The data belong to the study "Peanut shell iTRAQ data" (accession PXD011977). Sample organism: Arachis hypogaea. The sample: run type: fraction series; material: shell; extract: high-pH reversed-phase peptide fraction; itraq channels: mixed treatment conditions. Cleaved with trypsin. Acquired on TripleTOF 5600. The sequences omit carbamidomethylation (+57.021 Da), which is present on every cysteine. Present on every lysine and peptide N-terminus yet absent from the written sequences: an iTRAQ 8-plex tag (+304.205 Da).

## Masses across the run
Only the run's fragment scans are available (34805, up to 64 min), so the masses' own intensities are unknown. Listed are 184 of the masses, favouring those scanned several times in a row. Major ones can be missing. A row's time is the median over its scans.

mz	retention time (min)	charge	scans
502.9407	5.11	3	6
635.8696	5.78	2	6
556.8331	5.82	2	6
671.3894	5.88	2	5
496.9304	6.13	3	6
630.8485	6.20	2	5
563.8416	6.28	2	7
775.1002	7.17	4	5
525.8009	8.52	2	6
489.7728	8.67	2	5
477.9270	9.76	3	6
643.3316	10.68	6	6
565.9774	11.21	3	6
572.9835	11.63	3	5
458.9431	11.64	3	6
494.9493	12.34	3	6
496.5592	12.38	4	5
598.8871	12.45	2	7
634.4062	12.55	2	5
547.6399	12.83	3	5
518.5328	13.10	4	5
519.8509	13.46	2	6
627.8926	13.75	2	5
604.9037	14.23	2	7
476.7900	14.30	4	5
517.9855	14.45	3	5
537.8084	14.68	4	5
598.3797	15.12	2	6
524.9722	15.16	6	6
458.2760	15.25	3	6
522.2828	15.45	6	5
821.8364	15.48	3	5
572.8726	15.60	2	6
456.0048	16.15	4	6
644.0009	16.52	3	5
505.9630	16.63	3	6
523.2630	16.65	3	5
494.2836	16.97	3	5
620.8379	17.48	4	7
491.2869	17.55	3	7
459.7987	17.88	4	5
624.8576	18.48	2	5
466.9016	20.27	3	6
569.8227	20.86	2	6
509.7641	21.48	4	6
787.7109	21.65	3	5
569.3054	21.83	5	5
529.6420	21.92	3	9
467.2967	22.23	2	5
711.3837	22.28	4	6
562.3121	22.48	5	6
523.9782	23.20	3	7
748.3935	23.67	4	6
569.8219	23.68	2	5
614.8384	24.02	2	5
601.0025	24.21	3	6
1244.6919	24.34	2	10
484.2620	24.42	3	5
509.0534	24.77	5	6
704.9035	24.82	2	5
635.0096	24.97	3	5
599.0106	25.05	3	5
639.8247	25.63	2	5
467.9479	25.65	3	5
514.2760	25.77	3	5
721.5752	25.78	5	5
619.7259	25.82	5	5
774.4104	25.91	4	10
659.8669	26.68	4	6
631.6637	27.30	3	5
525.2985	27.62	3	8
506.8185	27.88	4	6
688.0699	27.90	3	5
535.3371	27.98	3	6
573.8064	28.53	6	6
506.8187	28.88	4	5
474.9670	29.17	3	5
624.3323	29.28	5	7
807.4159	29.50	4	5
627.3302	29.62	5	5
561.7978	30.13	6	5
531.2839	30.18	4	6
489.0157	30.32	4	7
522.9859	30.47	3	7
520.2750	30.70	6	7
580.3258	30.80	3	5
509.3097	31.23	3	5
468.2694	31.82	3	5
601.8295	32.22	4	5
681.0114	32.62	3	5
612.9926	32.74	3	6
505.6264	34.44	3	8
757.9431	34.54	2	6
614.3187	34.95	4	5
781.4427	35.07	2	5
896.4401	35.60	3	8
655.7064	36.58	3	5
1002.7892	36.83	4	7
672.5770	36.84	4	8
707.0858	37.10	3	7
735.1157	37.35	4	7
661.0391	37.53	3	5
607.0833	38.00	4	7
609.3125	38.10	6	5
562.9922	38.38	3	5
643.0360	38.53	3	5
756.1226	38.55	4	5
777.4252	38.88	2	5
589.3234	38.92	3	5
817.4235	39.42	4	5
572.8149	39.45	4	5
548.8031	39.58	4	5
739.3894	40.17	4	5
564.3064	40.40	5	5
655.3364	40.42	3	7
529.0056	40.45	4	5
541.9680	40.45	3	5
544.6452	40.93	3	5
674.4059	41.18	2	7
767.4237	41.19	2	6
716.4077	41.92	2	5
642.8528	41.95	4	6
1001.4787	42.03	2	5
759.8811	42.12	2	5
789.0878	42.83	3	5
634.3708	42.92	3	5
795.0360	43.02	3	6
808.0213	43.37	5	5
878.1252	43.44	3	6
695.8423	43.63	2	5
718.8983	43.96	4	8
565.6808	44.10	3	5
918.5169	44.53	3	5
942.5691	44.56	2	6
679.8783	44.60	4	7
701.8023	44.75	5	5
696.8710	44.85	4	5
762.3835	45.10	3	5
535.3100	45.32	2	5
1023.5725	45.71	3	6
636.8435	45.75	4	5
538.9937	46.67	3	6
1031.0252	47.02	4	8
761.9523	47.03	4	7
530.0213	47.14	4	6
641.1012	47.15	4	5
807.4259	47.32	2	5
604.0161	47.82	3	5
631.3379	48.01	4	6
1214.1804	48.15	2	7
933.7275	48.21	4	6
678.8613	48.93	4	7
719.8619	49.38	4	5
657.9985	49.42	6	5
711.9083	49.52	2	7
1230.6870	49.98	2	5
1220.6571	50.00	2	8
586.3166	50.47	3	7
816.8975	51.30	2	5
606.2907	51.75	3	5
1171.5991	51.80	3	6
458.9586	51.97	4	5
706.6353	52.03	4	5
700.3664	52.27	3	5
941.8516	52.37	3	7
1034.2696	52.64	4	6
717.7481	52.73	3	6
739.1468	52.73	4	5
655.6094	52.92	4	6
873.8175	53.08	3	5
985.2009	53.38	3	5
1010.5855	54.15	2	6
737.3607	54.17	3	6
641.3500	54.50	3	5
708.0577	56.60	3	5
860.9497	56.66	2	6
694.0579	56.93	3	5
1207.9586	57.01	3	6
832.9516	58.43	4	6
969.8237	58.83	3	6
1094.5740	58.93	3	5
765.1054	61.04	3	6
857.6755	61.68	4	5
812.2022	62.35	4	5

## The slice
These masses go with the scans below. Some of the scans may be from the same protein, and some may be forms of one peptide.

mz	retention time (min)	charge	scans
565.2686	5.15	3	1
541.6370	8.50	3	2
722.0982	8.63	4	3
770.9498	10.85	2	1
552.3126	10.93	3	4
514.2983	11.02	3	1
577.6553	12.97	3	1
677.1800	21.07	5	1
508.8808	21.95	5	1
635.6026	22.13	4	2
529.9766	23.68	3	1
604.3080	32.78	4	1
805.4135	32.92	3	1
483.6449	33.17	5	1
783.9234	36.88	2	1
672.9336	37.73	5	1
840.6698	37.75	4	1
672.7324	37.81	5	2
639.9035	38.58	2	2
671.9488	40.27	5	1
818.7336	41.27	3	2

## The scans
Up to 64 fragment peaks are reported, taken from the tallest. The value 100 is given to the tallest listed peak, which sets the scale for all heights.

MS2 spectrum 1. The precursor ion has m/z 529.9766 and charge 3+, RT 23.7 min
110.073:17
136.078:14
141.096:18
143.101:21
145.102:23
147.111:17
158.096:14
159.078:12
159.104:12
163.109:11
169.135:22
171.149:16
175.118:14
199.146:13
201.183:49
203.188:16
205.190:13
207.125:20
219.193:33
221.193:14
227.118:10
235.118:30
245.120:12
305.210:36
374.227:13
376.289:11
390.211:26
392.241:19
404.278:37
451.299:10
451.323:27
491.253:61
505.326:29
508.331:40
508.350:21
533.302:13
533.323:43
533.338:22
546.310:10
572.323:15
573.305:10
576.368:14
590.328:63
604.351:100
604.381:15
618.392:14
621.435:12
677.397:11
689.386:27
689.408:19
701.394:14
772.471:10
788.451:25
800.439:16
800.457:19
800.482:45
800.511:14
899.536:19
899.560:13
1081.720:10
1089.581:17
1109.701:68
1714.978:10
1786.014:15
Possible sequences:
* VEAPVVVVTGASR [0.99]
Explained peaks:
158.096: y1-NH3
175.118: y1
245.120: y2-NH3
305.210: intact tag
376.289: a1
390.211: y4
404.278: b1
491.253: y5
505.326: a2
533.323: b2
572.323: y6-H2O
573.305: y6-NH3
576.368: a3
590.328: y6
604.351: b3
689.386: y7
788.451: y8
800.482: b5
899.560: b6

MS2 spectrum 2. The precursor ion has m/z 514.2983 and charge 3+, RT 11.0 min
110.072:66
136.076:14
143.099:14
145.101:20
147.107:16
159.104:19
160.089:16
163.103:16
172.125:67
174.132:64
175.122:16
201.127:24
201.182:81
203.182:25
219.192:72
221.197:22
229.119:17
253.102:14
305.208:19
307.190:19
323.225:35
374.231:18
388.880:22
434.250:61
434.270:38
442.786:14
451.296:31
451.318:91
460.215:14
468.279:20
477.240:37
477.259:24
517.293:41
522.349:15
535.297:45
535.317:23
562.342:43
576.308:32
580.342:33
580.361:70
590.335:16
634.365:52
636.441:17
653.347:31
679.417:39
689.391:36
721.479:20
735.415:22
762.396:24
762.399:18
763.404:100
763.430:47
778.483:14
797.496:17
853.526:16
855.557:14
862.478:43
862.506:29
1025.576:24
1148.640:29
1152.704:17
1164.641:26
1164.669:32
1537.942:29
Possible sequences:
* ETVEVVEK [0.99]
Explained peaks:
305.208: intact tag
434.250: b1
451.318: y1
517.293: b2-H2O
535.297: b2
562.342: y2-H2O
580.361: y2
634.365: b3
679.417: y3
735.415: a4
763.404: b4
778.483: y4
862.478: b5

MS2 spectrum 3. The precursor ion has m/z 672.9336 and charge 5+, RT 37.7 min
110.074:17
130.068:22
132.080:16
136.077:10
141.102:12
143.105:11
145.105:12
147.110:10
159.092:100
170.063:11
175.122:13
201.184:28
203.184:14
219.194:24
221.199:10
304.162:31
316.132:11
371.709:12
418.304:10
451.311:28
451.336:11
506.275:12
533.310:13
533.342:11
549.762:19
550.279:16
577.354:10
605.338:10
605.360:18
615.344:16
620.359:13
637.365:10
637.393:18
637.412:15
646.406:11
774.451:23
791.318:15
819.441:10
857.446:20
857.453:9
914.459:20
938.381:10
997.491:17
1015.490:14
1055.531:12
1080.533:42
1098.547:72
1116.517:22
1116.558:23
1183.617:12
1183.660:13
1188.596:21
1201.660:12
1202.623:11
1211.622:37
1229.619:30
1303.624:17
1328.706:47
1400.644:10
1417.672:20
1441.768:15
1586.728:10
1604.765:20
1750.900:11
Possible sequences:
* SGGVHDGTTIVLWEWNN[Deamidated]GDNQHWK isolated at M+1 [0.85]
* other [0.15]
Explained peaks:
110.074: imm H
159.092: imm W
371.709: b5^2
451.311: y1
506.275: b3
577.354: a4
605.360: b4
620.359: y2-NH3
637.393: y2
774.451: y3
857.446: b6
914.459: b7
997.491: b8-H2O
1015.490: b8
1098.547: b9-H2O
1116.558: b9
1188.596: y7
1211.622: b10-H2O
1229.619: b10
1303.624: y8
1328.706: b11
1400.644: y9-NH3
1417.672: y9
1441.768: b12
1586.728: y10-NH3

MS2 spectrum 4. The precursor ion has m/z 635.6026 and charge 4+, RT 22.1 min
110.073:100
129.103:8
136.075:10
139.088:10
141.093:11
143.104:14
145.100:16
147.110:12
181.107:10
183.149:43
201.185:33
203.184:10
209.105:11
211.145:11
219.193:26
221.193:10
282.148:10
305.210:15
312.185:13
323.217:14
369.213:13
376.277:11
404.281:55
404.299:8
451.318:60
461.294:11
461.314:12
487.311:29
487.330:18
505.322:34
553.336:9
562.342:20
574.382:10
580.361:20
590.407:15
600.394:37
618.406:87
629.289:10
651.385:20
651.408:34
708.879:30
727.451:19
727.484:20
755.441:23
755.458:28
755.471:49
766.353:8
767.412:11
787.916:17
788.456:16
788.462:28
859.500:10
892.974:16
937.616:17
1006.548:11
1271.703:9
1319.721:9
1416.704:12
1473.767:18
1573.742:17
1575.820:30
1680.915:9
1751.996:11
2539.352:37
Possible sequences:
* VTLHPITGPPSEFAHAEK [0.99]
Explained peaks:
110.073: imm H
181.107: int(AH-CO)
183.149: int(PI-CO)
209.105: int(AH)
211.145: int(PI)
369.213: int(PITG)
404.281: b1
451.318: y1
487.311: b2-H2O
505.322: b2
553.336: b8-H2O^2
562.342: b8^2
580.361: y2
590.407: a3
600.394: b3-H2O
618.406: b3
629.289: int(PPSEFA)
651.408: y3
708.879: y10^2
755.471: b4
787.916: y12^2
788.456: y4
859.500: y5
892.974: y14^2
1006.548: y6
1473.767: y11
1680.915: b13
1751.996: b14

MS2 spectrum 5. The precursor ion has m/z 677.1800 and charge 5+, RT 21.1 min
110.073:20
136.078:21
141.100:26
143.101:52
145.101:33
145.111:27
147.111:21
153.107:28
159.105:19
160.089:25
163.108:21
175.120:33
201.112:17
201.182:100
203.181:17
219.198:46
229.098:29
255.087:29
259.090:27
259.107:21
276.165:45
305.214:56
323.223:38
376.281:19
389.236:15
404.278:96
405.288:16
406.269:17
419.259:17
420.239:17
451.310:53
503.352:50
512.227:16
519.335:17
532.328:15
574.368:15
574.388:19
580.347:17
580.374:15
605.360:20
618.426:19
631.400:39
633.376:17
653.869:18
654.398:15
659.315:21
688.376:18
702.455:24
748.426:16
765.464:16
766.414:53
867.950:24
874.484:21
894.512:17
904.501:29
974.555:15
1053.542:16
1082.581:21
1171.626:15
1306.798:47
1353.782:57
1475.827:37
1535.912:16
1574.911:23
Possible sequences:
* VVAGAGDKPMICVNYKGEEK [0.99]
Explained peaks:
136.078: imm Y
305.214: intact tag
376.281: a1
404.278: b1
451.310: y1
503.352: b2
574.388: b3
631.400: b4
702.455: b5
748.426: y4-H2O
766.414: y4
874.484: b7
904.501: b12^2
1306.798: b8
1475.827: y7
1574.911: y8

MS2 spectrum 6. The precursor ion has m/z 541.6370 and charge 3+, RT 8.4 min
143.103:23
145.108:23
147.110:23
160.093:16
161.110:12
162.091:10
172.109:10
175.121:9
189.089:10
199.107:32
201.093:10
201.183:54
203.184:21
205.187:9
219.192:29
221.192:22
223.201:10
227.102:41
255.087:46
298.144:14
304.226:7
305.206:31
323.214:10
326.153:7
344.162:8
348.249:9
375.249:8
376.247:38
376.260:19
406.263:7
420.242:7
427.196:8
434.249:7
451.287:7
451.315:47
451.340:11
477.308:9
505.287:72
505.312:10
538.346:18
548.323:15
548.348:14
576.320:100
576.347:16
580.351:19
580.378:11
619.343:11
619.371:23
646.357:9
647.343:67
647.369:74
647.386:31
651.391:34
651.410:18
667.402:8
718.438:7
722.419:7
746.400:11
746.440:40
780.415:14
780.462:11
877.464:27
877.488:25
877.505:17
Possible sequences:
* AEAAVPEAEK [0.95]
Explained peaks:
348.249: a1
376.247: b1
451.315: y1
505.287: b2
548.323: a3
576.320: b3
580.351: y2
619.371: a4
647.369: b4
651.391: y3
718.438: a5
746.440: b5
877.488: y5

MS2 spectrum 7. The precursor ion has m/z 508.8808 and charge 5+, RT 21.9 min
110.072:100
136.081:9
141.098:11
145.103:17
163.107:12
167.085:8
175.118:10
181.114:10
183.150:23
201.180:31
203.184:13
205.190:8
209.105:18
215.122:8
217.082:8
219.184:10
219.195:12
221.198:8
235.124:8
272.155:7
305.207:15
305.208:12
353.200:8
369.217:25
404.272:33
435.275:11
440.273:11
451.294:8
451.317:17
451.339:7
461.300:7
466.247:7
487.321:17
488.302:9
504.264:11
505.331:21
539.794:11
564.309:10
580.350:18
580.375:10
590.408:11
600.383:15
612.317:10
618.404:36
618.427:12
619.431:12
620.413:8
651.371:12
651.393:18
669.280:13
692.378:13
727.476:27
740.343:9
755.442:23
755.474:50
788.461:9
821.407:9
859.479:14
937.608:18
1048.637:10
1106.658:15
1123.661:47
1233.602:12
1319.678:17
Possible sequences:
* VTLHPITGPPSEFAHAEK isolated at M+1 [0.99]
Explained peaks:
110.072: imm H
305.208: intact tag
404.272: b1
451.317: y1
487.321: b2-H2O
505.331: b2
580.350: y2
590.408: a3
618.404: b3
651.393: y3
727.476: a4
755.474: b4
788.461: y4
859.479: y5
1048.637: b7-H2O
1123.661: b8
1319.678: y9

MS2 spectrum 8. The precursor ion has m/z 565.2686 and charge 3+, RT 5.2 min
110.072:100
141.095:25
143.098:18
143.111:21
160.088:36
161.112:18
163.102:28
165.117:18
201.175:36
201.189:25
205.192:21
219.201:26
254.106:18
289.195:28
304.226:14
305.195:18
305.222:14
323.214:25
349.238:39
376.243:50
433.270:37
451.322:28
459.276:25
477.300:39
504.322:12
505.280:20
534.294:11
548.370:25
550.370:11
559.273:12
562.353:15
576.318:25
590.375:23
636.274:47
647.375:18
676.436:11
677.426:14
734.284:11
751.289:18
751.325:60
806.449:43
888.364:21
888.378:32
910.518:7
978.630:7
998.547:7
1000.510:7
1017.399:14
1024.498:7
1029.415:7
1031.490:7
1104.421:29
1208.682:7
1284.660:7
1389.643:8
Possible sequences:
* ATLSEHDNEMSR [0.99]
Explained peaks:
110.072: imm H
376.243: b1
459.276: b2-H2O
477.300: b2
559.273: parent-H2O^3
590.375: b3
636.274: y5
677.426: b4
734.284: y6-NH3
751.289: y6
806.449: b5
888.364: y7
1017.399: y8
1104.421: y9

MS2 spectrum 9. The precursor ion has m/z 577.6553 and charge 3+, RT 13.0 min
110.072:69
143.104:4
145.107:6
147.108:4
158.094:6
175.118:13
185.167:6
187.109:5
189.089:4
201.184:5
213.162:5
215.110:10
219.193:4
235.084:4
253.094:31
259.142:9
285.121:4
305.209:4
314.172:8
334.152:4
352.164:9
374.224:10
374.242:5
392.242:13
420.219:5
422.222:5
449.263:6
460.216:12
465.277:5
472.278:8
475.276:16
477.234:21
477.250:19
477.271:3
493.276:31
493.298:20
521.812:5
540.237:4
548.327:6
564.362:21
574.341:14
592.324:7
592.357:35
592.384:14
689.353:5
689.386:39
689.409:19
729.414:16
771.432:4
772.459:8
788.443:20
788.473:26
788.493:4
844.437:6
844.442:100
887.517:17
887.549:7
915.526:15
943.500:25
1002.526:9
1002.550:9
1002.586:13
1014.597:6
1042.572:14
Possible sequences:
* STVHDVVLVGGSTR [0.99]
Explained peaks:
110.072: imm H
158.094: y1-NH3
175.118: y1
259.142: y2-NH3
305.209: intact tag
392.242: b1
420.219: y4
460.216: y5-NH3
475.276: b2-H2O
477.234: y5
493.276: y10-NH3^2
493.298: b2
564.362: a3
574.341: b3-H2O
592.357: b3
689.386: y7
729.414: b4
771.432: y8-NH3
788.473: y8
844.442: b5
887.517: y9
943.500: b6
1002.550: y10
1042.572: b7

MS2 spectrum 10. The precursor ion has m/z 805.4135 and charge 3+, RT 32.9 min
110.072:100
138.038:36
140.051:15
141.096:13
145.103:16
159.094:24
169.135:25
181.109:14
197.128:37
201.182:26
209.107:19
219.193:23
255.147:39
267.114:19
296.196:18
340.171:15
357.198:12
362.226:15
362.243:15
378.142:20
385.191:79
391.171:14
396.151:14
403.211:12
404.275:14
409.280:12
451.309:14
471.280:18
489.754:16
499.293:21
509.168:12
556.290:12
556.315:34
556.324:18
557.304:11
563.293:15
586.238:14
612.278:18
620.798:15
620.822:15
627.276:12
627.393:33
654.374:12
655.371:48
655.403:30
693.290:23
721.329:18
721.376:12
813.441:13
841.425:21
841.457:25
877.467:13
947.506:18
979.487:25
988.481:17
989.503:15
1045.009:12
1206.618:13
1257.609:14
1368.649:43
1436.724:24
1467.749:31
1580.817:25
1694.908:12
Possible sequences:
* GHGVWHFDQVLLHEEAHV [0.99]
Explained peaks:
110.072: imm H
159.094: imm W
255.147: y2
378.142: int(HEE-H2O)
396.151: int(HEE)
499.293: b2
556.315: b3
563.293: b7^2
586.238: int(WHFD)
620.822: b8^2
627.393: a4
655.371: b4
721.329: y6
841.457: b5
947.506: y8
1368.649: b9
1436.724: y12
1467.749: b10
1580.817: b11

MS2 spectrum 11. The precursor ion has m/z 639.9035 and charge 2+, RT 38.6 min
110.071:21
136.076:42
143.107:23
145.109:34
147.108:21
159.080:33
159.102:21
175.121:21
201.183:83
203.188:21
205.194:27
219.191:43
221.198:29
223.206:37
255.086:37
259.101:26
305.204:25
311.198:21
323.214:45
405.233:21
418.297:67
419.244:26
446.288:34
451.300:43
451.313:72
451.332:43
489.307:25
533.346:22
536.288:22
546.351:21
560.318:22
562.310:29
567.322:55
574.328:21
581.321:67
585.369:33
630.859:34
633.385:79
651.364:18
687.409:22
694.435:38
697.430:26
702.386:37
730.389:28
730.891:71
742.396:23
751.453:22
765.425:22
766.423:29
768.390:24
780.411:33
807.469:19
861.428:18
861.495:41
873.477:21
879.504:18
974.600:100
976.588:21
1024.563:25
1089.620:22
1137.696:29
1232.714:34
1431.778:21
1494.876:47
Possible sequences: unassigned

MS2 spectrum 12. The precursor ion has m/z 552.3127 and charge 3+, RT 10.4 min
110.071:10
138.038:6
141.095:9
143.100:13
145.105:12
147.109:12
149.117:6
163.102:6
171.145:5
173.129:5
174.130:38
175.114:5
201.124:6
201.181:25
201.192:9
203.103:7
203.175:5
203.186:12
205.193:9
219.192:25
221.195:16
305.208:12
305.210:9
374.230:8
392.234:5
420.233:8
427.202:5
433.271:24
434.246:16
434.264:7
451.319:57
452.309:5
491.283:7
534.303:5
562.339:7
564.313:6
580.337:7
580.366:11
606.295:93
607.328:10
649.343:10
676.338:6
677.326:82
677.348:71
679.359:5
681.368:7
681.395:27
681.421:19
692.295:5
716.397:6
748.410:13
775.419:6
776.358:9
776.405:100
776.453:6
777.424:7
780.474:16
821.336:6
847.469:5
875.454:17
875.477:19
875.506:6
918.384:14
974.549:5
Possible sequences:
* EGDAVVVTEK [0.99]
Explained peaks:
173.129: int(VT-CO)
201.124: int(VT)
434.264: b1
451.319: y1
491.283: b2
562.339: y2-H2O
580.366: y2
606.295: b3
677.348: b4
681.421: y3
776.405: b5
780.474: y4
875.477: b6
974.549: b7

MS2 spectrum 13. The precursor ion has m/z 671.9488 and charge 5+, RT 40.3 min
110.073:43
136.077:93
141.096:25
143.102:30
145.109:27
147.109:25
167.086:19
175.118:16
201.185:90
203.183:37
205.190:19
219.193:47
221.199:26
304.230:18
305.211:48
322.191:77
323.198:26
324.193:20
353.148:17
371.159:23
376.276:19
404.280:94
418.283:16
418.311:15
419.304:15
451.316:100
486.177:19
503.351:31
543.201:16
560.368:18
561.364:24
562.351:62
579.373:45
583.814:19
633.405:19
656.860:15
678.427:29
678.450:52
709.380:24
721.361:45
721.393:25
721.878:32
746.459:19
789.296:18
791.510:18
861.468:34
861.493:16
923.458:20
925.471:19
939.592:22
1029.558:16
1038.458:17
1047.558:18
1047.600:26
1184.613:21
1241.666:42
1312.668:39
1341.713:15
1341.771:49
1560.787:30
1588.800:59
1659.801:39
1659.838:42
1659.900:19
Possible sequences:
* VVGWDVSHGAEFAPSADDGYTVIVQK [0.99]
Explained peaks:
110.073: imm H
136.077: imm Y
305.211: intact tag
404.280: b1
451.316: y1
503.351: b2
543.201: int(PSADDG)
560.368: b3
561.364: y2-H2O
562.351: y2-NH3
579.373: y2
583.814: b8-H2O^2
656.860: b10^2
678.450: y3
721.361: b11^2
721.393: y10^2
746.459: b4
861.468: b5
1029.558: b7-H2O
1047.558: b7
1184.613: b8
1241.666: b9
1588.800: b12
1659.838: b13

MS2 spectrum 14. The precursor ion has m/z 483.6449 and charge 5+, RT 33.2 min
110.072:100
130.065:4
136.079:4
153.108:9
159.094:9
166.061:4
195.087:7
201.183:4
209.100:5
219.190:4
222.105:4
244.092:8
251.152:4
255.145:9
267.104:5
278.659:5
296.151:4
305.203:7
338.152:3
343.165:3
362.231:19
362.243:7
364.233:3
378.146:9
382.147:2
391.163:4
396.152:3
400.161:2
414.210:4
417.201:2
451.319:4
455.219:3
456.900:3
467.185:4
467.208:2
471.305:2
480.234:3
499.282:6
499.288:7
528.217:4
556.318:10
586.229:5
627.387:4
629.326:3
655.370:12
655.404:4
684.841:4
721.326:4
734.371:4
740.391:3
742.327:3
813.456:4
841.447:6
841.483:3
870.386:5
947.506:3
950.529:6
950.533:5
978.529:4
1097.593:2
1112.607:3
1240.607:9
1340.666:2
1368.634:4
Same neutral mass as scan 10, at another charge and at about the same time. The peaks in common include scan 10's b2, b3, b4, b5, y2, y6 and y8.
Possible sequences:
* GHGVWHFDQVLLHEEAHV [0.99]
Explained peaks:
110.072: imm H
159.094: imm W
195.087: int(HG)
244.092: int(DQ)
255.145: y2
278.659: b3^2
362.231: b1
364.233: int(LLH)
391.163: int(FDQ)
396.152: int(HEE)
400.161: int(HFD)
414.210: b8^3
455.219: y4
456.900: b9^3
467.185: int(HEEA)
471.305: a2
480.234: int(HGVW)
499.288: b2
528.217: int(HFDQ)
556.318: b3
627.387: a4
655.370: b4
684.841: b9^2
721.326: y6
734.371: b10^2
841.447: b5
947.506: y8
978.529: b6
1240.607: b8

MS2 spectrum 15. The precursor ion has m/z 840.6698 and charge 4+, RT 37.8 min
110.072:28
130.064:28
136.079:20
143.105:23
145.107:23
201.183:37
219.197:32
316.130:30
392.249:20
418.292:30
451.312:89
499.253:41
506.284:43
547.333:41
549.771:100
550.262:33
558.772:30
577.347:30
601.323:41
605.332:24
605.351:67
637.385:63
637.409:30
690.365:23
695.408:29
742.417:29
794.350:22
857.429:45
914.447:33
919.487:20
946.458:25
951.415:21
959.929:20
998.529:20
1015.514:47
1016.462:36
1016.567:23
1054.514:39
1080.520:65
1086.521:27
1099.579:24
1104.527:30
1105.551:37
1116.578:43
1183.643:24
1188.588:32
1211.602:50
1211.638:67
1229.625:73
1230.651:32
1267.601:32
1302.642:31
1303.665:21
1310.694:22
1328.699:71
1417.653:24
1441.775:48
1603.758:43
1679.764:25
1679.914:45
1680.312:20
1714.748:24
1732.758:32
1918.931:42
Possible sequences:
* SGGVHDGTTIVLWEWNN[Deamidated]GDNQHWK [0.55]
* SGGVHDGTTIVLWEWN[Deamidated]NGDNQHWK [0.40]
Explained peaks (best match):
110.072: imm H
392.249: b1
451.312: y1
499.253: b8-H2O^2
506.284: b3
549.771: b9-H2O^2
558.772: b9^2
605.351: b4
637.409: y2
742.417: b5
857.429: b6
914.447: b7
951.415: y12-NH3^2
959.929: y12^2
1015.514: b8
1016.462: y13^2
1016.567: y5
1086.521: b17^2
1116.578: b9
1188.588: y7
1211.638: b10-H2O
1229.625: b10
1310.694: b11-H2O
1328.699: b11
1417.653: y9
1441.775: b12
1603.758: y10
1680.312: parent^2
1714.748: y11-H2O
1732.758: y11

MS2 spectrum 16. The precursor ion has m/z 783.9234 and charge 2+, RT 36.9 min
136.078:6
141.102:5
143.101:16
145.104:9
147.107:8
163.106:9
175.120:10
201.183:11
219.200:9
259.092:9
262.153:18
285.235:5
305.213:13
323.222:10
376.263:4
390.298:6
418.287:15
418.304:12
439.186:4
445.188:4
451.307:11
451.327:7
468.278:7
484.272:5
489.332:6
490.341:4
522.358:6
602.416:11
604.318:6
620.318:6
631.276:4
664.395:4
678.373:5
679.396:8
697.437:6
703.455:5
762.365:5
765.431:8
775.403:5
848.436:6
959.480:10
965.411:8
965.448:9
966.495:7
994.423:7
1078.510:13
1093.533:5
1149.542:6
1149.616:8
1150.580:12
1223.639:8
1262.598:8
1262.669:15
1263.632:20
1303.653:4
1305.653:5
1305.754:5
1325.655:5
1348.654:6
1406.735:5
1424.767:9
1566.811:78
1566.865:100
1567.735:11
Possible sequences:
* LALTMENLDSR [0.98]
Explained peaks:
175.120: y1
262.153: y2
305.213: intact tag
390.298: a1
418.304: b1
489.332: b2
602.416: b3
703.455: b4
775.403: parent-NH3^2
965.448: y8
1078.510: y9
1149.542: y10

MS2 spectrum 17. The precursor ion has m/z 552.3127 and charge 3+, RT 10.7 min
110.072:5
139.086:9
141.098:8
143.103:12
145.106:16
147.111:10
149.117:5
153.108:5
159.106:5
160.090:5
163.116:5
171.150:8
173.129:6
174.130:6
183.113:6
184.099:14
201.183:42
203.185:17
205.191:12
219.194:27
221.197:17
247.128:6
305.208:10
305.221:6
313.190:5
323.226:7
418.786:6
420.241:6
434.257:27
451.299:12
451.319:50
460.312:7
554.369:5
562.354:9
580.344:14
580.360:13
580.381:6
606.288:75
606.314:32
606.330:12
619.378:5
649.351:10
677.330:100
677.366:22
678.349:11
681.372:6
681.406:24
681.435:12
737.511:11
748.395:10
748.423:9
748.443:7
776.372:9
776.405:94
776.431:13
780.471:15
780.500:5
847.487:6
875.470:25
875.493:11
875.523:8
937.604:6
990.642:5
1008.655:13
Same precursor as scan 12 and at about the same time. Recurring here: that scan's b1, b5, b6, y1, y2, y3 and y4.
Possible sequences:
* EGDAVVVTEK [0.99]
Explained peaks:
434.257: b1
451.319: y1
562.354: y2-H2O
580.360: y2
606.314: b3
677.330: b4
681.406: y3
776.405: b5
780.471: y4
875.470: b6

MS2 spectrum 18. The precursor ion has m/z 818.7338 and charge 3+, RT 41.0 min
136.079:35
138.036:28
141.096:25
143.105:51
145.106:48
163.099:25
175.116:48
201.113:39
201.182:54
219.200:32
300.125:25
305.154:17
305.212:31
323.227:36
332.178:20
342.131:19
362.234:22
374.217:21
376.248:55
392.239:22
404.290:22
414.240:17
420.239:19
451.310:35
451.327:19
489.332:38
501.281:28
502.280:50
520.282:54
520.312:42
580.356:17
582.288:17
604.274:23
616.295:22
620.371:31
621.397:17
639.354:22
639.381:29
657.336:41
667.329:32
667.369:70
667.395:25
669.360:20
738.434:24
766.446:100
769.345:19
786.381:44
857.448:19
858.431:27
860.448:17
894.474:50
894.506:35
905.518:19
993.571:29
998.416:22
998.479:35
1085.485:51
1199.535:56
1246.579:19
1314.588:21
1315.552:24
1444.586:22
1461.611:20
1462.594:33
Possible sequences:
* SQFVQVFNNSPDETAYFR isolated at M+1 [0.45]
* SQFVQVFN[Deamidated]NSPDETAYFR [0.40]
* other [0.15]
Explained peaks (best match):
175.116: y1
305.212: intact tag
342.131: int(PDE)
392.239: b1
520.312: b2
639.381: a3
657.336: y5
667.369: b3
766.446: b4
769.345: y6-NH3
786.381: y6
894.506: b5
993.571: b6
1085.485: y9
1199.535: y10

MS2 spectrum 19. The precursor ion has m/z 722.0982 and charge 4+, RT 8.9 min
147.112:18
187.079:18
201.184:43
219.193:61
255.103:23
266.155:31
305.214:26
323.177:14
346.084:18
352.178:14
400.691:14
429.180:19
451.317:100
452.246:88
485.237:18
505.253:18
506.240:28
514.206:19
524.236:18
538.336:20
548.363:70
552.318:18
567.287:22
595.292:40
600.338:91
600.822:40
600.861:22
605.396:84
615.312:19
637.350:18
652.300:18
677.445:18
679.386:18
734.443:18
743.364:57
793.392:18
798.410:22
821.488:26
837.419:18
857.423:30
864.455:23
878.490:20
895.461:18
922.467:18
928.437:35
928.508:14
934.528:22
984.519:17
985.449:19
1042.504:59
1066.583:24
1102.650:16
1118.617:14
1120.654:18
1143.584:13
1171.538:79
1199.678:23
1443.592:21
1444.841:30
Possible sequences:
* M[Oxidation]YQGGAGGEVDDDAPPAGGSGAGPK [0.99]
Explained peaks:
305.214: intact tag
451.317: y1
452.246: b1
548.363: y2
600.338: y11^2
605.396: y3
615.312: b2
743.364: b3
857.423: b5
864.455: b6-CH4SO
922.467: y17^2
928.437: b6
934.528: y8
1042.504: b8
1171.538: b9
1199.678: y11

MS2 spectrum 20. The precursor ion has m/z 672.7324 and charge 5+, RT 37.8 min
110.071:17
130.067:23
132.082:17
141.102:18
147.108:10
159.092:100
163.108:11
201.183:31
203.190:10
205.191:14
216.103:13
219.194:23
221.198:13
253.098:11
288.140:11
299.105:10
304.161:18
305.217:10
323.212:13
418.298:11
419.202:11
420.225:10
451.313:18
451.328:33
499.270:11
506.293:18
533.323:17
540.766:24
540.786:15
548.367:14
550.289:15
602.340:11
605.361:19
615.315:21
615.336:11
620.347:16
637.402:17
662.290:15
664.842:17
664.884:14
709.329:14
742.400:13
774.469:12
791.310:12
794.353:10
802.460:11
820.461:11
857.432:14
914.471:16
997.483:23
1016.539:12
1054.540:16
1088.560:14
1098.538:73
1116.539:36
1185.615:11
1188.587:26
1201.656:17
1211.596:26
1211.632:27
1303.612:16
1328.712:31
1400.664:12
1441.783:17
Possible sequences:
* SGGVHDGTTIVLWEWNN[Deamidated]GDNQHWK [0.85]
* other [0.15]
Explained peaks:
110.071: imm H
159.092: imm W
420.225: b6-H2O^2
451.313: y1
506.293: b3
605.361: b4
615.315: b10^2
637.402: y2
664.842: b11^2
709.329: y9^2
742.400: b5
774.469: y3
857.432: b6
914.471: b7
997.483: b8-H2O
1016.539: y5
1098.538: b9-H2O
1116.539: b9
1188.587: y7
1211.632: b10-H2O
1303.612: y8
1328.712: b11
1400.664: y9-NH3
1441.783: b12

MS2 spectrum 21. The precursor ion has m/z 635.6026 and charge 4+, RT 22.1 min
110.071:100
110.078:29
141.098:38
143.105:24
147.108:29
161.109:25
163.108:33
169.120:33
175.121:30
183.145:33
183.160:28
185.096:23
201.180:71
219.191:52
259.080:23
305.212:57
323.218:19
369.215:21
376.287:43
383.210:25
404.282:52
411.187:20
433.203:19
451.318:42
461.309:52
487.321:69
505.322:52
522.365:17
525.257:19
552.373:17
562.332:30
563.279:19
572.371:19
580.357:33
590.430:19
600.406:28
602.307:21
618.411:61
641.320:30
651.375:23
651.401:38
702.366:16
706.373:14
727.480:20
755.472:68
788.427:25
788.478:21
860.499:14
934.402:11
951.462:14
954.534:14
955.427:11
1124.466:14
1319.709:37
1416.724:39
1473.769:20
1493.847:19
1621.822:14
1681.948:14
The same precursor as scan 4 and at about the same time. Recurring here: scan 4's b2, b3, b4, b8^2, y1, y2, y3 and y11.
Possible sequences:
* VTLHPITGPPSEFAHAEK [0.99]
Explained peaks:
110.071: imm H
305.212: intact tag
369.215: int(PITG)
376.287: a1
404.282: b1
411.187: int(PPSE)
451.318: y1
487.321: b2-H2O
505.322: b2
562.332: b8^2
580.357: y2
600.406: b3-H2O
618.411: b3
651.401: y3
727.480: a4
755.472: b4
1319.709: y9
1416.724: y10
1473.769: y11

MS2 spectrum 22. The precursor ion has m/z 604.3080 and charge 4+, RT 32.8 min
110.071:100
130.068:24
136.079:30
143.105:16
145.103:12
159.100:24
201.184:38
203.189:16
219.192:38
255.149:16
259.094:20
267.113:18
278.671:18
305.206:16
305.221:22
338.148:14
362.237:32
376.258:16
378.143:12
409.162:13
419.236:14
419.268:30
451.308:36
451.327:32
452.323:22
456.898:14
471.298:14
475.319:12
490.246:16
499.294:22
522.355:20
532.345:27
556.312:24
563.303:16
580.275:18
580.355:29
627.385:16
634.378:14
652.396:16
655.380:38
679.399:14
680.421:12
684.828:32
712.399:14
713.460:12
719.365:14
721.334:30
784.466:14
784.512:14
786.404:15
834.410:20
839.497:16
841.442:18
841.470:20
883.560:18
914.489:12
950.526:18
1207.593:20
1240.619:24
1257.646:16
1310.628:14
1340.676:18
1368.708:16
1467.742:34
The same neutral mass as scan 14, at another charge and at about the same time. Shared peaks include scan 14's b2, b3, b4, b8, b9^2, b9^3, y2 and y6.
Possible sequences:
* GHGVWHFDQVLLHEEAHV [0.99]
Explained peaks:
110.071: imm H
255.149: y2
338.148: int(EAH)
362.237: b1
456.898: b9^3
471.298: a2
499.294: b2
556.312: b3
563.303: b7^2
627.385: a4
655.380: b4
684.828: b9^2
721.334: y6
834.410: y7
841.470: b5
1240.619: b8
1467.742: b10

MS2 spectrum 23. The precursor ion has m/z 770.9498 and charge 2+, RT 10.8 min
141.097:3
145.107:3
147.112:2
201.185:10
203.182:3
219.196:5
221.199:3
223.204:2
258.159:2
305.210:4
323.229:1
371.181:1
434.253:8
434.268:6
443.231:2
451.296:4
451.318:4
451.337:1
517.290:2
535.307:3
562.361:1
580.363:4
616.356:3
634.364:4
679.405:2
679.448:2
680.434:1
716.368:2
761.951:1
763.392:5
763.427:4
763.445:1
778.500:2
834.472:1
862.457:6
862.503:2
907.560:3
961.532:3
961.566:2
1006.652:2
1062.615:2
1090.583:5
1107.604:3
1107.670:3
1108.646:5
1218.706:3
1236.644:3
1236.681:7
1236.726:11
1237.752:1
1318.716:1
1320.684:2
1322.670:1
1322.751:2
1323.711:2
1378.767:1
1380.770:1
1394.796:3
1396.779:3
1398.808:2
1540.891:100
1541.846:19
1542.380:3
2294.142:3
Same neutral mass as scan 2, in a different charge state and at about the same time. Recurring here: scan 2's b1, b2, b3, y1, y2 and y4.
Possible sequences:
* ETVEVVEK [0.90]
Explained peaks:
434.253: b1
451.318: y1
517.290: b2-H2O
535.307: b2
562.361: y2-H2O
580.363: y2
616.356: b3-H2O
634.364: b3
761.951: parent-H2O^2
763.427: b4
778.500: y4
961.566: b6
1090.583: b7
1107.670: y7

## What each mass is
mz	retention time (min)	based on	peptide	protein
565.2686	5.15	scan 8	ATLSEHDNEMSR	Protein transport protein Sec24-like (A0A444YJC7)
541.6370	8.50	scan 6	AEAAVPEAEK	Patellin-3 (A0A445E1H1)
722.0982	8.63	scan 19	M[Oxidation]YQGGAGGEVDDDAPPAGGSGAGPK	Heat shock cognate 70 kDa protein (A0A445DA98)
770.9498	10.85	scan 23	ETVEVVEK	Patellin-3 (A0A445E1H1)
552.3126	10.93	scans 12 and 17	EGDAVVVTEK	Patellin-3 (A0A445E1H1)
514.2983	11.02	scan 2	ETVEVVEK	Patellin-3 (A0A445E1H1)
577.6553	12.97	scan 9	STVHDVVLVGGSTR	Heat shock cognate 70 kDa protein (A0A445DA98)
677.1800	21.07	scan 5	VVAGAGDKPMICVNYKGEEK	Heat shock cognate 70 kDa protein (A0A445DA98)
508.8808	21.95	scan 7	VTLHPITGPPSEFAHAEK isolated at M+1	Ferritin (A0A445EA24)
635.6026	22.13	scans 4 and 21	VTLHPITGPPSEFAHAEK	Ferritin (A0A445EA24)
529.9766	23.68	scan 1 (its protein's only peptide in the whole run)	VEAPVVVVTGASR	3-oxoacyl-[acyl-carrier-protein] reductase (A0A445B9N4) (rests on one peptide)
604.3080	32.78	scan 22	GHGVWHFDQVLLHEEAHV	Ferritin (A0A445EA24)
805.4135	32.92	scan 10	GHGVWHFDQVLLHEEAHV	Ferritin (A0A445EA24)
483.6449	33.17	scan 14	GHGVWHFDQVLLHEEAHV	Ferritin (A0A445EA24)
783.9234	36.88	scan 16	LALTMENLDSR	Protein transport protein Sec24-like (A0A444YJC7)
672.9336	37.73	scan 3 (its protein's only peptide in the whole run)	SGGVHDGTTIVLWEWNN[Deamidated]GDNQHWK isolated at M+1	Ricin B lectin domain-containing protein (A0A444YRM3) (rests on one peptide)
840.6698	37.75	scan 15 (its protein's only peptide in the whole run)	SGGVHDGTTIVLWEWNN[Deamidated]GDNQHWK (site uncertain)	Ricin B lectin domain-containing protein (A0A444YRM3) (rests on one peptide)
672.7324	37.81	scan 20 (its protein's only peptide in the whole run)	SGGVHDGTTIVLWEWNN[Deamidated]GDNQHWK	Ricin B lectin domain-containing protein (A0A444YRM3) (rests on one peptide)
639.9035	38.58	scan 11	not assigned	-
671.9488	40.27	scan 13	VVGWDVSHGAEFAPSADDGYTVIVQK	Patellin-3 (A0A445E1H1)
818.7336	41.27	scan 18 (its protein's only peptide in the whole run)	SQFVQVFNNSPDETAYFR isolated at M+1 (uncertain)	Protein transport protein SEC23 (A0A445DKM5) (rests on one peptide)

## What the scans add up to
- Scans 2, 6, 12, 13, 17 and 23: 4 peptides of Patellin-3 (Ahy_A03g015856, A0A445E1H1). These scans cover residues 41-50, 52-61, 223-230 and 548-573 of its 622 residues.
- Scans 4, 7, 10, 14, 21 and 22: 2 peptides of Ferritin (Ahy_A02g006583, A0A445EA24). These scans cover residues 157-174 and 242-259 of its 259 residues.
- Scans 5, 9 and 19: 3 peptides of Heat shock cognate 70 kDa protein (Ahy_A04g017187, A0A445DA98). These scans cover residues 97-116, 335-348 and 575-599 of its 604 residues.
- Scans 8 and 16: 2 peptides of Protein transport protein Sec24-like (Ahy_B06g080897, A0A444YJC7). These scans cover residues 888-898 and 937-948 of its 1011 residues.